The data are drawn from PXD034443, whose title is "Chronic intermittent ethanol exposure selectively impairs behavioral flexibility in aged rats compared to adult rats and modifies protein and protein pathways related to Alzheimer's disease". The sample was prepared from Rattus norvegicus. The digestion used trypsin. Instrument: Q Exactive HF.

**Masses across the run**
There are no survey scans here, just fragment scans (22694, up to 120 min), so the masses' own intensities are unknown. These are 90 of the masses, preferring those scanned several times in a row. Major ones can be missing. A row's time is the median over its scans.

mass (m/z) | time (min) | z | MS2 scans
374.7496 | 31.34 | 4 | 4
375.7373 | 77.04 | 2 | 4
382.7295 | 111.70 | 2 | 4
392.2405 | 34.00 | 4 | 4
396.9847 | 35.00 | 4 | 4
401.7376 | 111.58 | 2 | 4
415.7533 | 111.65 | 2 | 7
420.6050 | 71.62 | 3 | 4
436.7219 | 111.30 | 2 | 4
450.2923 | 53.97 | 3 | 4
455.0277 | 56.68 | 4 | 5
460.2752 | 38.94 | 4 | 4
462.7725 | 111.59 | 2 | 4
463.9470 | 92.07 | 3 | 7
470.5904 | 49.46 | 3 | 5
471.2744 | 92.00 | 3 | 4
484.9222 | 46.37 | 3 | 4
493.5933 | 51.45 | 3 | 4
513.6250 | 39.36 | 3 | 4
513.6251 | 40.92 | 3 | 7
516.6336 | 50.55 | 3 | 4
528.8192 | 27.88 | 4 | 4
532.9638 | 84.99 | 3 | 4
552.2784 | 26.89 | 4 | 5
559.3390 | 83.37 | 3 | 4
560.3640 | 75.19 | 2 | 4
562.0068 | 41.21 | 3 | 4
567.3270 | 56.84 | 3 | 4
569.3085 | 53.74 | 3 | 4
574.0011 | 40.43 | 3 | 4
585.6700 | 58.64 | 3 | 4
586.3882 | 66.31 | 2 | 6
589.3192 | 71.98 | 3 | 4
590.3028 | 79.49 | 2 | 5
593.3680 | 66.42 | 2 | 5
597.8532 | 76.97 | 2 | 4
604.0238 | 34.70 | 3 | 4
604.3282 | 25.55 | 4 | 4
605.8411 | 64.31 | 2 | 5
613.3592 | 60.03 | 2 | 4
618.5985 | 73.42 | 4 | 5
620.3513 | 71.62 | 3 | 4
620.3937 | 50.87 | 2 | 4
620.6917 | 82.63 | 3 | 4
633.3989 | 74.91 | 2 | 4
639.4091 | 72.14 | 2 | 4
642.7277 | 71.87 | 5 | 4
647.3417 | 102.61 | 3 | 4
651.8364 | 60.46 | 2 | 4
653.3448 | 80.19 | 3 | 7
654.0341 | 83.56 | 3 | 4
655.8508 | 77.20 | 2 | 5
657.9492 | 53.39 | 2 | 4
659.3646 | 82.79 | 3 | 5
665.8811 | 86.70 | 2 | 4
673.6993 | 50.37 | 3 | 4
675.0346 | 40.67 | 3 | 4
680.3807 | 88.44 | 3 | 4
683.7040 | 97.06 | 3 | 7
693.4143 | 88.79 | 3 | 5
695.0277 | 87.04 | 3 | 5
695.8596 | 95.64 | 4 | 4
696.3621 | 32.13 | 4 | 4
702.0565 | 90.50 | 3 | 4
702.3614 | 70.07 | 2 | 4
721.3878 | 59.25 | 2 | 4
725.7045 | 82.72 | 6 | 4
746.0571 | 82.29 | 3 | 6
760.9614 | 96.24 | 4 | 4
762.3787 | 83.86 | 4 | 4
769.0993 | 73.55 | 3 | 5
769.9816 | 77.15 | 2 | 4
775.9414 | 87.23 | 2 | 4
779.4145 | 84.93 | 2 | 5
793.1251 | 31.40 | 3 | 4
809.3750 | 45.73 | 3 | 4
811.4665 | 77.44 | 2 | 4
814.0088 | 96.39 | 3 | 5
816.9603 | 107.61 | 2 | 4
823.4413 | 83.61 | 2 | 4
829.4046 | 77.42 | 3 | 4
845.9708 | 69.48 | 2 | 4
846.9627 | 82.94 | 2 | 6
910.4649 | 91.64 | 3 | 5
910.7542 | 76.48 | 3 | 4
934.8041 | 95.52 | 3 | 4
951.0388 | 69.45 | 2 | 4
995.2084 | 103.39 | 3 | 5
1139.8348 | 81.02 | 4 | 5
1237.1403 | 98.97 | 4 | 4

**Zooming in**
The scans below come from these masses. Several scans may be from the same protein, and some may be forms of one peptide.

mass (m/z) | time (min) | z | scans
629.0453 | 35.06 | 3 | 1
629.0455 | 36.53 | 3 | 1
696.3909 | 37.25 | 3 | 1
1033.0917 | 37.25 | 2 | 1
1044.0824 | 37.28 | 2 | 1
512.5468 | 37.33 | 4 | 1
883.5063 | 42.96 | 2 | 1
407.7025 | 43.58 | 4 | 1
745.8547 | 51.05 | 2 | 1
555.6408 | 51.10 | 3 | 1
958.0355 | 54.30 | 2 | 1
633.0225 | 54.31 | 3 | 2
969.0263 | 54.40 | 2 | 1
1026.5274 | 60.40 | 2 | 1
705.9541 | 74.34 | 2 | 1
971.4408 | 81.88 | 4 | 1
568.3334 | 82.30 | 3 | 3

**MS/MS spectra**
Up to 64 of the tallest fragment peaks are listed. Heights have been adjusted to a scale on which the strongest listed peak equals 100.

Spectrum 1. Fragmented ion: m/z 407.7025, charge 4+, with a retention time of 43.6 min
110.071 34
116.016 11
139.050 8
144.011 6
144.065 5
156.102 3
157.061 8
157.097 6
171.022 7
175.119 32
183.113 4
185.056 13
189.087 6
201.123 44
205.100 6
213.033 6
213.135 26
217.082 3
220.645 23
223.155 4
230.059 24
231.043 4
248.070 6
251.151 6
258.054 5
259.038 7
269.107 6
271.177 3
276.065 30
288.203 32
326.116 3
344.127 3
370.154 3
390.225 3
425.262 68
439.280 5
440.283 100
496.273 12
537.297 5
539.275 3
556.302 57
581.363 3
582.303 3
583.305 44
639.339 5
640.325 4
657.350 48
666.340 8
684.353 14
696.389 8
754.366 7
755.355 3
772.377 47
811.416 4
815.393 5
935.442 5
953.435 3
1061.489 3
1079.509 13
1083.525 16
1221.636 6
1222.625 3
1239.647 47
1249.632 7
Peak assignments: imm H 110.071, y1 175.119, y3^2 213.135, y2-NH3 271.177, y2 288.203, TMH internal 370.154, y3 425.262, y4-NH3 539.275, y4 556.302, y5-H2O 639.339, y5-NH3 640.325, y5 657.350, y6-H2O 754.366, y6-NH3 755.355, y6 772.377, y7 935.442, b5-H2O 953.435
What it could be:
#1 (tmtpro)-C(cam)DIYDTMHLR	very high

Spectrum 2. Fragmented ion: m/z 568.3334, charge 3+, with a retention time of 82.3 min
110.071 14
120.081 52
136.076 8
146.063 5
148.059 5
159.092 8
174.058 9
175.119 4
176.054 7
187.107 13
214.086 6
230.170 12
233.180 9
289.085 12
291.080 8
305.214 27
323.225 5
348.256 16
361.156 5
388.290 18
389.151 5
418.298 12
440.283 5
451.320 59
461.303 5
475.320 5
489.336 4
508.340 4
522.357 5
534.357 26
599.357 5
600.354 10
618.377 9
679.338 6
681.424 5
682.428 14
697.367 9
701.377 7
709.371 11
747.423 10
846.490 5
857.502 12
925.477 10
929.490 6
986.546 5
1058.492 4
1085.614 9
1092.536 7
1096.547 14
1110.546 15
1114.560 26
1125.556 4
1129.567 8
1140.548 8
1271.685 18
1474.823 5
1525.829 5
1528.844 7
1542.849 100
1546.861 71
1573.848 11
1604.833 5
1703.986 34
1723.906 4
Peak assignments: intact tag 305.214, b1 418.298, y1 451.320, b2 489.336, b3 618.377, b5 846.490, y5 857.502, y6 986.546, y7 1085.614
What it could be:
#1 (tmtpro)-LAEVEAALEK(tmtpro) and a sodium ion in place of a proton (+21.982 Da), position not fixed by the fragments	low

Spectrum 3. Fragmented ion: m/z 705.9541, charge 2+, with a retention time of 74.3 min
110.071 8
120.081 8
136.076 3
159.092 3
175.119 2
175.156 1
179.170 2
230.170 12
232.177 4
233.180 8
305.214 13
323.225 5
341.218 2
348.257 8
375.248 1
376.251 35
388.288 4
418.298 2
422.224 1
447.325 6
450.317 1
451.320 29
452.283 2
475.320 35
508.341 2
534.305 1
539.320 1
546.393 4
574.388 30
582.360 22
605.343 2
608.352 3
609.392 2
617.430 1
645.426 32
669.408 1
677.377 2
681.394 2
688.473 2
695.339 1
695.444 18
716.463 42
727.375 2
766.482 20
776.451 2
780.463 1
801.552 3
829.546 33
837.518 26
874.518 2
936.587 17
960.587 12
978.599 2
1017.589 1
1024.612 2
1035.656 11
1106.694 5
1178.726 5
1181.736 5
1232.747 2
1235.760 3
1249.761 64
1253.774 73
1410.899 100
Peak assignments: intact tag 305.214, VVAA internal 341.218, a1 348.257, b1 376.251, a2 447.325, y1 451.320, b2 475.320, a3 546.393, b3 574.388, y2 582.360, a4 617.430, b4 645.426, y3 695.444, b5 716.463, y4 766.482, a6 801.552, b6 829.546, y5 837.518, y6 936.587, b7 960.587, y7 1035.656, precursor 1410.899
What it could be:
#1 (tmtpro)-AVVAALMK(tmtpro)	very high

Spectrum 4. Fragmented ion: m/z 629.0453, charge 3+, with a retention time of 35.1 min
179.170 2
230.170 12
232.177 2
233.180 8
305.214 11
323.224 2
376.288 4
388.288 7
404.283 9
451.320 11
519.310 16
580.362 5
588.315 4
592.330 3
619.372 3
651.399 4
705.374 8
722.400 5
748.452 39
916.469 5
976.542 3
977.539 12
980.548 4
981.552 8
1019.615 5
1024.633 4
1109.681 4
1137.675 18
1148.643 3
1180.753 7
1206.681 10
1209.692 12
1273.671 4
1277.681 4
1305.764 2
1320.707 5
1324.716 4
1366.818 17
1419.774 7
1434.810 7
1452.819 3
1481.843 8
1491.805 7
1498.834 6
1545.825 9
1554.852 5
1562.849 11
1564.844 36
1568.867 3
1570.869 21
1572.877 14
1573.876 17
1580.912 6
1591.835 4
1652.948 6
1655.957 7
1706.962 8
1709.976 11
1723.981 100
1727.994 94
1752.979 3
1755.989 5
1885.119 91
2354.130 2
Peak assignments: intact tag 305.214, a1 376.288, b1 404.283, y1 451.320, b2 519.310, y2 580.362, y3 651.399, b4 705.374, y4 748.452, a5 1109.681, b5 1137.675, y5 1180.753, b7 1305.764, y7 1366.818, b8 1434.810, y8 1481.843, precursor 1885.119
What it could be:
#1 (tmtpro)-VDGEK(tmtpro)PAEK(tmtpro)	very high

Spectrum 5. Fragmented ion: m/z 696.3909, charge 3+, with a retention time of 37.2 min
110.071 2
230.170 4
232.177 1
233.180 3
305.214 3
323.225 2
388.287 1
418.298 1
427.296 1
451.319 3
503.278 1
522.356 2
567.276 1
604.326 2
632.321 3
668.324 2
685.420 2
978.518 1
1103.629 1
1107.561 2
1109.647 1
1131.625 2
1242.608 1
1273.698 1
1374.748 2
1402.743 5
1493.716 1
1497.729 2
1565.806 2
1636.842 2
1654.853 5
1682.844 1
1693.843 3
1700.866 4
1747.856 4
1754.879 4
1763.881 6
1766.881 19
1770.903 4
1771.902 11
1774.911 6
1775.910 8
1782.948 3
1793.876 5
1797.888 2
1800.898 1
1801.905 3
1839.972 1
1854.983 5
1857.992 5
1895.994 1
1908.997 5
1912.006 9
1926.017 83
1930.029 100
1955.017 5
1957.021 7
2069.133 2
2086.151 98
Peak assignments: intact tag 305.214, y1 451.319, y2 522.356, y3 685.420, a4 1103.629, y7 1107.561, b4 1131.625, b6 1273.698, a7 1374.748, b7 1402.743, b8 1565.806, b9 1636.842
What it could be:
#1 (tmtpro)-NK(tmtpro)EEAAEYAK(tmtpro) plus a sodium ion in place of a proton (+21.982 Da), site not determined	low

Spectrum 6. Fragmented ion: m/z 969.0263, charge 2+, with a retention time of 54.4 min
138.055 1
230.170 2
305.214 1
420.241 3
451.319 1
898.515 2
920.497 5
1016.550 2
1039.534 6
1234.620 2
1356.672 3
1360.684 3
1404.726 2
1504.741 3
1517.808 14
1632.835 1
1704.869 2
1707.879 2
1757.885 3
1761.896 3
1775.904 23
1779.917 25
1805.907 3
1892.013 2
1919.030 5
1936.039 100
Peak assignments: intact tag 305.214, b1 420.241, y1 451.319, y6 898.515, b7 1039.534, y9 1234.620, y11 1404.726, y12 1517.808
What it could be:
#1 (tmtpro)-DLGLAQDSATSTK(tmtpro) and a sodium ion in place of a proton (+21.982 Da), position not fixed by the fragments	low

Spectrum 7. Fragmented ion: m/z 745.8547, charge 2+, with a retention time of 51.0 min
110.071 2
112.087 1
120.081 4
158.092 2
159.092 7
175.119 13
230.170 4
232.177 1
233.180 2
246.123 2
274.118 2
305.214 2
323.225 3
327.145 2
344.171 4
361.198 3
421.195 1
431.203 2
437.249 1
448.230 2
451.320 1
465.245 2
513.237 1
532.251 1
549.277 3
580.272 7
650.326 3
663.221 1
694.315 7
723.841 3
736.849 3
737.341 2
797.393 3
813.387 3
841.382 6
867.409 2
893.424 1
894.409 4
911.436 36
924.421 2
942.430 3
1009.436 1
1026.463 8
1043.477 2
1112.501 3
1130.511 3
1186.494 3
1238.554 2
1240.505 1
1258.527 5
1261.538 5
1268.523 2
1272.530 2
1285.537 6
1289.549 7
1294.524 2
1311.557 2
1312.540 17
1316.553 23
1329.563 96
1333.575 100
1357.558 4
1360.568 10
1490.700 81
Peak assignments: imm R-NH3 112.087, imm F 120.081, y1-NH3 158.092, imm W 159.092, y1 175.119, intact tag 305.214, y2-NH3 344.171, y2 361.198, y3-NH3 431.203, a1 437.249, y3 448.230, b1 465.245, y4-NH3 532.251, y4 549.277, b2 580.272, y5 650.326, b3 694.315, precursor-H2O^2 736.849, precursor-NH3^2 737.341, y6 797.393, a4 813.387, b4 841.382, y7-H2O 893.424, y7-NH3 894.409, y7 911.436, b5-H2O 924.421, b5 942.430, y8-NH3 1009.436, y8 1026.463, b6 1043.477, b7-H2O 1112.501, b7 1130.511, precursor 1490.700
What it could be:
#1 (tmtpro)-C(cam)DNFTTSWR	very high

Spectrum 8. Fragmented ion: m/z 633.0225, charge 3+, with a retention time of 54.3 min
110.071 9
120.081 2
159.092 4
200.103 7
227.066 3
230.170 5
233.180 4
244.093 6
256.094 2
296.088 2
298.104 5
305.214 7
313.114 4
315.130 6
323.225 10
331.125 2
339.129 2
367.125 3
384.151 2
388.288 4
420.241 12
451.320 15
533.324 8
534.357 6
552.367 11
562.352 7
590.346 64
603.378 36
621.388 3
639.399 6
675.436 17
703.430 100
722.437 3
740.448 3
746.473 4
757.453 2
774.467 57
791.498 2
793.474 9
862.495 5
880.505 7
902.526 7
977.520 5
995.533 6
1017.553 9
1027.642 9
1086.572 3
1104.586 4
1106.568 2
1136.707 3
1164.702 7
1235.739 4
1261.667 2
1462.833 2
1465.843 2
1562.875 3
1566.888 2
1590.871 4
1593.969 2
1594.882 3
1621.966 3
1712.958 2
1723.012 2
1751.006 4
Peak assignments: AQ internal 200.103, QD internal 244.093, intact tag 305.214, QDS-H2O internal 313.114, AQD internal 315.130, QDS internal 331.125, b1 420.241, y1 451.320, b2 533.324, y2-H2O 534.357, y2 552.367, a3 562.352, b3 590.346, y3-H2O 621.388, y3 639.399, a4 675.436, b4 703.430, y4 722.437, a5 746.473, b5 774.467, y5 793.474, y6-H2O 862.495, y6 880.505, b6 902.526, y7-H2O 977.520, y7 995.533, b7 1017.553, b8-H2O 1086.572, b8 1104.586, y8-NH3 1106.568
What it could be:
#1 (tmtpro)-DLGLAQDSAT(-h2o)STK(tmtpro)	low
#2 (tmtpro)-DLGLAQDS(-h2o)ATSTK(tmtpro)	very low
The doubt is over which residue is modified.

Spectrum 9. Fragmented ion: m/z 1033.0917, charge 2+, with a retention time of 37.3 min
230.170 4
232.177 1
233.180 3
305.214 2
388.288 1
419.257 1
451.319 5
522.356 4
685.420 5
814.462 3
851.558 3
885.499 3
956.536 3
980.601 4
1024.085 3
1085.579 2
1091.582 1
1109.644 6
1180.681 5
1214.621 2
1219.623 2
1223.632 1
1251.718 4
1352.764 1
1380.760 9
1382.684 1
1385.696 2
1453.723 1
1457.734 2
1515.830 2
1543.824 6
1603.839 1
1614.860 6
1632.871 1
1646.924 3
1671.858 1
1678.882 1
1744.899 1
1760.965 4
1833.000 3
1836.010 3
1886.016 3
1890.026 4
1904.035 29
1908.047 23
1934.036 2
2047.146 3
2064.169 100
Peak assignments: intact tag 305.214, b1 419.257, y1 451.319, y2 522.356, y3 685.420, y4 814.462, b2 851.558, y5 885.499, y6 956.536, b3 980.601, precursor-H2O^2 1024.085, y7 1085.579, b4 1109.644, b5 1180.681, y8 1214.621, b6 1251.718, a7 1352.764, b7 1380.760, a8 1515.830, b8 1543.824, b9 1614.860, y9 1646.924
What it could be:
#1 (tmtpro)-NK(tmtpro)EEAAEYAK(tmtpro)	very high

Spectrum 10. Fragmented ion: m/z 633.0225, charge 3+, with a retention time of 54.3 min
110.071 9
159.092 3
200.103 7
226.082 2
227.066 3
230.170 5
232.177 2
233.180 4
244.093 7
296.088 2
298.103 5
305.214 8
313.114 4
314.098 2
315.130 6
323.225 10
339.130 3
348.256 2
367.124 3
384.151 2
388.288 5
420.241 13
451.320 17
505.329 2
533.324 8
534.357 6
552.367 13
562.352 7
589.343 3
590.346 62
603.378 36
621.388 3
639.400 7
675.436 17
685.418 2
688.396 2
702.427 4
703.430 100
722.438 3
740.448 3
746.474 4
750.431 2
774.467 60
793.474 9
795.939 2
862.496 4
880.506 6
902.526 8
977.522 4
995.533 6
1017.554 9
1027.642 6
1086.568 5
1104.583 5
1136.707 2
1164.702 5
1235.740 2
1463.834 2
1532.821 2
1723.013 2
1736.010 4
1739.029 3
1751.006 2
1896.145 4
Peak assignments: AQ internal 200.103, QD internal 244.093, intact tag 305.214, AQD internal 315.130, b1 420.241, y1 451.320, a2 505.329, b2 533.324, y2-H2O 534.357, y2 552.367, a3 562.352, b3 590.346, y3-H2O 621.388, y3 639.400, a4 675.436, b4-H2O 685.418, b4 703.430, y4 722.438, a5 746.474, b5 774.467, y5 793.474, y6-H2O 862.496, y6 880.506, b6 902.526, y7-H2O 977.522, y7 995.533, b7 1017.554, b8-H2O 1086.568, b8 1104.583
What it could be:
#1 (tmtpro)-DLGLAQDSAT(-h2o)STK(tmtpro)	low
#2 (tmtpro)-DLGLAQDS(-h2o)ATSTK(tmtpro)	very low
The doubt is over which residue is modified.

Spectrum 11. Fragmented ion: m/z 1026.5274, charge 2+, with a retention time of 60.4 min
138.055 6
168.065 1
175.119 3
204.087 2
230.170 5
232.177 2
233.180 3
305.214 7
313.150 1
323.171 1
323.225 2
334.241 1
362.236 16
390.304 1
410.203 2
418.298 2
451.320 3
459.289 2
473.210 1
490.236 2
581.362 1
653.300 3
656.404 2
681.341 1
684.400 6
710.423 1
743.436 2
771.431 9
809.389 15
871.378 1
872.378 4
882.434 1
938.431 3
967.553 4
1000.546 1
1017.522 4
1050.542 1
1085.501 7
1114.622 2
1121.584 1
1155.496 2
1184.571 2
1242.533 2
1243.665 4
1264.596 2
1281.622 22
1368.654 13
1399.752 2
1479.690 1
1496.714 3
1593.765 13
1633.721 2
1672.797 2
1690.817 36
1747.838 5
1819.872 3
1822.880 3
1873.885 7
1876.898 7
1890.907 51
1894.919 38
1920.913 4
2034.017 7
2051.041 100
Peak assignments: y1 175.119, intact tag 305.214, PQS internal 313.150, PPQ internal 323.171, a1 334.241, b1 362.236, PPQS internal 410.203, b2 459.289, y4-NH3 473.210, y4 490.236, y5 653.300, a4 656.404, b4 684.400, a5 743.436, b5 771.431, y7 809.389, y8 938.431, b7 967.553, precursor-H2O^2 1017.522, y9 1085.501, b8 1114.622, y10 1184.571, b9 1243.665, y11-NH3 1264.596, y11 1281.622, y12 1368.654, b11 1399.752, y13-NH3 1479.690, y13 1496.714, y14 1593.765, y15-H2O 1672.797, y15 1690.817
What it could be:
#1 (tmtpro)-GPPQSPVFEGVYNNSR	very high

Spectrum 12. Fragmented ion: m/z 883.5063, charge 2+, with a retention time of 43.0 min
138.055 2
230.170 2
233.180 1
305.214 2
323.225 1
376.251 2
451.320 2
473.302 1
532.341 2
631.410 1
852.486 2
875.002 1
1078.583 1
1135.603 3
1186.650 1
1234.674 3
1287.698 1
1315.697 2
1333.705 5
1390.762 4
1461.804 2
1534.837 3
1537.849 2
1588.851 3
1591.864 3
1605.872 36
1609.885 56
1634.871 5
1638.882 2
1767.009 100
Peak assignments: intact tag 305.214, b1 376.251, y1 451.320, b3 532.341, b4 631.410, y6 1078.583, y7 1135.603, b9 1186.650, y8 1234.674, a10 1287.698, b10 1315.697, y10 1390.762
What it could be:
#1 (tmtpro)-AGVVGPELHEK(tmtpro) + a sodium ion in place of a proton (+21.982 Da) (site open)	low

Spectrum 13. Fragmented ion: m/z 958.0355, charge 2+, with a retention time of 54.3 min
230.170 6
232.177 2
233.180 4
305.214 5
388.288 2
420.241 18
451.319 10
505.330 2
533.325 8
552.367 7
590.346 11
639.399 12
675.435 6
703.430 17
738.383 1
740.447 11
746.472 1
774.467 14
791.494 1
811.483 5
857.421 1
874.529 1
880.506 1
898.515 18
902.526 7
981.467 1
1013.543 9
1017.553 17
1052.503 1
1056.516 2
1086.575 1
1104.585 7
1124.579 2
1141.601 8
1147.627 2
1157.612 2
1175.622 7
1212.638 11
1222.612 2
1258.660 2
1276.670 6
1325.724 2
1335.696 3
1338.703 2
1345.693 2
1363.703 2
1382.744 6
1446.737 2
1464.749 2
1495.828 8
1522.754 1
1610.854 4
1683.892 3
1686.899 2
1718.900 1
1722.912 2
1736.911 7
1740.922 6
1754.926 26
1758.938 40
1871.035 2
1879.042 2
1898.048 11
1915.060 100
Peak assignments: intact tag 305.214, b1 420.241, y1 451.319, a2 505.330, b2 533.325, y2 552.367, b3 590.346, y3 639.399, a4 675.435, b4 703.430, y4 740.447, a5 746.472, b5 774.467, y5 811.483, a6 874.529, y6-H2O 880.506, y6 898.515, b6 902.526, y7 1013.543, b7 1017.553, b8-H2O 1086.575, b8 1104.585, y8-NH3 1124.579, y8 1141.601, a9 1147.627, b9-H2O 1157.612, b9 1175.622, y9 1212.638, b10-H2O 1258.660, b10 1276.670, y10 1325.724, b11-H2O 1345.693, b11 1363.703, y11 1382.744, b12-H2O 1446.737, b12 1464.749, y12 1495.828, precursor 1915.060
What it could be:
#1 (tmtpro)-DLGLAQDSATSTK(tmtpro)	very high

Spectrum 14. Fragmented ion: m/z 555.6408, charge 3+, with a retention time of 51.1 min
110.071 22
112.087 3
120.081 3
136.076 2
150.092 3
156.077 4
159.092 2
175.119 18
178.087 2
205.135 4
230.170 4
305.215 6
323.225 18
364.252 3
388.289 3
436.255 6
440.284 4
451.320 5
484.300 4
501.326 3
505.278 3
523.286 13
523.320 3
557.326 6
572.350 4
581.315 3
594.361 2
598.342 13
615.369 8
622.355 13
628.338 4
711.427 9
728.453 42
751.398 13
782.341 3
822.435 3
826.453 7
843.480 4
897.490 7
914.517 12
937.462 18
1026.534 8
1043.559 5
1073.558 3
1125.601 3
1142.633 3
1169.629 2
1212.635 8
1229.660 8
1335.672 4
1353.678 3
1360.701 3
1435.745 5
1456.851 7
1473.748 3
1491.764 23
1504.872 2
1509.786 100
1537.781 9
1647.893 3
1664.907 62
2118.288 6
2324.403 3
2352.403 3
Peak assignments: imm R-NH3 112.087, y1 175.119, intact tag 305.215, b1 436.255, y4-NH3 484.300, y4 501.326, b2-H2O 505.278, b2 523.286, a3 594.361, y5-NH3 598.342, y5 615.369, b3 622.355, y6-NH3 711.427, y6 728.453, b4 751.398, b5 822.435, y7-NH3 826.453, y7 843.480, y8-NH3 897.490, y8 914.517, b6 937.462, y9-NH3 1026.534, y9 1043.559, y10-NH3 1125.601, y10 1142.633, y11-NH3 1212.635, y11 1229.660, precursor 1664.907
What it could be:
#1 (tmtpro)-MSVEADINGLRR	very high

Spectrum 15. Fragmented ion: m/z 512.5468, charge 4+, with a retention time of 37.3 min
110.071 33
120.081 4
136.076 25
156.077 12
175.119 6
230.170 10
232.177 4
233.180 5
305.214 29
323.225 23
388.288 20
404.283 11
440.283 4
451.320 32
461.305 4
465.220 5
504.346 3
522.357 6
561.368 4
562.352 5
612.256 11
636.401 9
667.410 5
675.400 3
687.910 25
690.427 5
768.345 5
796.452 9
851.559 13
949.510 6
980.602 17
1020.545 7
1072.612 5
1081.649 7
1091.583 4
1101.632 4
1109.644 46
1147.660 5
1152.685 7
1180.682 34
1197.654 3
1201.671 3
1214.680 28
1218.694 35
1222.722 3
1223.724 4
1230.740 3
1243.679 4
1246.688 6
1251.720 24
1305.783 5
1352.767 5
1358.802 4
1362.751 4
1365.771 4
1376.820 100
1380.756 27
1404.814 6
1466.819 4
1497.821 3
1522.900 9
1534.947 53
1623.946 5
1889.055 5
Peak assignments: -
What it could be: unassigned

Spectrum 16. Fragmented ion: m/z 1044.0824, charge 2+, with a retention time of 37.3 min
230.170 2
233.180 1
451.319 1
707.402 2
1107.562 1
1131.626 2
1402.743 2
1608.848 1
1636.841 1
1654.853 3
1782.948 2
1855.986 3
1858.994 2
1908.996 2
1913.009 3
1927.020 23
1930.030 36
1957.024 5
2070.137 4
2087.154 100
Peak assignments: y1 451.319, y7 1107.562, b7 1402.743, a9 1608.848, b9 1636.841, precursor 2087.154
What it could be:
#1 (tmtpro)-NK(tmtpro)EEAAEYAK(tmtpro) plus a sodium ion in place of a proton (+21.982 Da), site not determined	low

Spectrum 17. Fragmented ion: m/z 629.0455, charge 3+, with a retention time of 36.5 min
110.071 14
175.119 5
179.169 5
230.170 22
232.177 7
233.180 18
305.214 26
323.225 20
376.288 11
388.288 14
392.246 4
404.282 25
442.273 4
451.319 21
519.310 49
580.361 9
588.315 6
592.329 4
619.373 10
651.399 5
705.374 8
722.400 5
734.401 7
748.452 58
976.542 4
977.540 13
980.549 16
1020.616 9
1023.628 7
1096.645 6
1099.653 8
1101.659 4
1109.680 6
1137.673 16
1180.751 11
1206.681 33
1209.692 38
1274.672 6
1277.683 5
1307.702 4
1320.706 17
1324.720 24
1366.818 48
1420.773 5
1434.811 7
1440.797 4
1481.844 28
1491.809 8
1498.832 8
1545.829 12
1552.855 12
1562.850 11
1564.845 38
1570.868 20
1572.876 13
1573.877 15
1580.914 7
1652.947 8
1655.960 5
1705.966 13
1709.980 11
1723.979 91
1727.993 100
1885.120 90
Same precursor as scan 4. Shared peaks include scan 4's b8, y1, y2, y3, y4, y5, y7 and y8.
Peak assignments: intact tag 305.214, a1 376.288, b1 404.282, y1 451.319, b2 519.310, y2 580.361, GEK(tmtpro) internal 619.373, y3 651.399, b4 705.374, DGEK(tmtpro) internal 734.401, y4 748.452, a5 1109.680, b5 1137.673, y5 1180.751, y7 1366.818, b8 1434.811, y8 1481.844, precursor 1885.120
What it could be:
#1 (tmtpro)-VDGEK(tmtpro)PAEK(tmtpro)	very high

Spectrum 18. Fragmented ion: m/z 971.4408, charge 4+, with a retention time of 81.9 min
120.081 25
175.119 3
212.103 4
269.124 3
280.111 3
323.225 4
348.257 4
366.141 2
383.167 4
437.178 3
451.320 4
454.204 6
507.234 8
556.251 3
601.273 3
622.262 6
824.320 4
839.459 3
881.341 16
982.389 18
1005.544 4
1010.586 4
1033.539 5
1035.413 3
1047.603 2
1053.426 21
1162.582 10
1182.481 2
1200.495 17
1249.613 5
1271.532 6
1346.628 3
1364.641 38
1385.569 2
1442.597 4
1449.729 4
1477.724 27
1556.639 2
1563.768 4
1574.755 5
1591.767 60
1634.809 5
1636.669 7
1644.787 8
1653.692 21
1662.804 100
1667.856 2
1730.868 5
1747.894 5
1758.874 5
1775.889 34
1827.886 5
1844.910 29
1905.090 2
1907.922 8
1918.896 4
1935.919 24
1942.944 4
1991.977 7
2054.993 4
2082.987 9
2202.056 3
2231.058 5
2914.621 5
Peak assignments: imm F 120.081, y1 175.119, PN internal 212.103, PNG internal 269.124, PNGN internal 383.167, PNGNA internal 454.204, y4 507.234, PNGNAF internal 601.273, y5 622.262, y7 824.320, b5 839.459, y8 881.341, y9 982.389, a6 1005.544, b6 1033.539, y10-H2O 1035.413, y10 1053.426, b7 1162.582, y11-H2O 1182.481, y11 1200.495, b8 1249.613, y12 1271.532, b9-H2O 1346.628, b9 1364.641, y13 1385.569, y14 1442.597, a10 1449.729, b10 1477.724, y15 1556.639, a11 1563.768, b11 1591.767, a12 1634.809, y16-NH3 1636.669, b12-H2O 1644.787, y16 1653.692, b12 1662.804, a13 1747.894, b13-NH3 1758.874, b13 1775.889, a14 1907.922, b14-NH3 1918.896, b14 1935.919, a15 2054.993, b15 2082.987
What it could be:
#1 (tmtpro)-QTFTGH(cam)ESDINAIC(cam)FFPNGNAFATGSDDATC(cam)R	moderate

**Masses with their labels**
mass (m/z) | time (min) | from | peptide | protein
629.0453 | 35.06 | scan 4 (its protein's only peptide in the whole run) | (tmtpro)-VDGEK(tmtpro)PAEK(tmtpro) | Rab27b (rests on one peptide)
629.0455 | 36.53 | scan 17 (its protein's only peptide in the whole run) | (tmtpro)-VDGEK(tmtpro)PAEK(tmtpro) | Rab27b (rests on one peptide)
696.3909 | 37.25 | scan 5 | (tmtpro)-NK(tmtpro)EEAAEYAK(tmtpro) plus a sodium ion in place of a proton (+21.982 Da), site not determined (only a guess) | Rps6, if the peptide is right
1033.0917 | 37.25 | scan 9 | (tmtpro)-NK(tmtpro)EEAAEYAK(tmtpro) | Rps6
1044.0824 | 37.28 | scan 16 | (tmtpro)-NK(tmtpro)EEAAEYAK(tmtpro) and a sodium ion in place of a proton (+21.982 Da), position not fixed by the fragments (only a guess) | Rps6, if the peptide is right
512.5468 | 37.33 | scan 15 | unlabelled | -
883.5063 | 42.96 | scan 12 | (tmtpro)-AGVVGPELHEK(tmtpro) + a sodium ion in place of a proton (+21.982 Da) (site open) (only a guess) | Plec, if the peptide is right
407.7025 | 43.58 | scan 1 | (tmtpro)-C(cam)DIYDTMHLR | Ndufa9
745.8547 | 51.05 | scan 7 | (tmtpro)-C(cam)DNFTTSWR | Plec
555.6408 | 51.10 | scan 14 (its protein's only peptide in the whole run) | (tmtpro)-MSVEADINGLRR | Krt17 (or a close relative), a contaminant (rests on one peptide)
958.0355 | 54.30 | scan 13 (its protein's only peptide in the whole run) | (tmtpro)-DLGLAQDSATSTK(tmtpro) | Hibadh (rests on one peptide)
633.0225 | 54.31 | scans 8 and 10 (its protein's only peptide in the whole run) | (tmtpro)-DLGLAQDSAT(-h2o)STK(tmtpro) (uncertain) | Hibadh, if the peptide is right (rests on one peptide)
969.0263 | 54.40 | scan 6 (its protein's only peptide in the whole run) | (tmtpro)-DLGLAQDSATSTK(tmtpro), carrying a sodium ion in place of a proton (+21.982 Da) at an undetermined site (only a guess) | Hibadh, if the peptide is right (rests on one peptide)
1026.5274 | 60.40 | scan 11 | (tmtpro)-GPPQSPVFEGVYNNSR | Atxn2l
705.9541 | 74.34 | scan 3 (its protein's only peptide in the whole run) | (tmtpro)-AVVAALMK(tmtpro) | Srpra (rests on one peptide)
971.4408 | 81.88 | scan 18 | (tmtpro)-QTFTGH(cam)ESDINAIC(cam)FFPNGNAFATGSDDATC(cam)R (uncertain) | Gnb1, if the peptide is right
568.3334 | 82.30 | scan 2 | (tmtpro)-LAEVEAALEK(tmtpro) plus a sodium ion in place of a proton (+21.982 Da), site not determined (only a guess) | Plec, if the peptide is right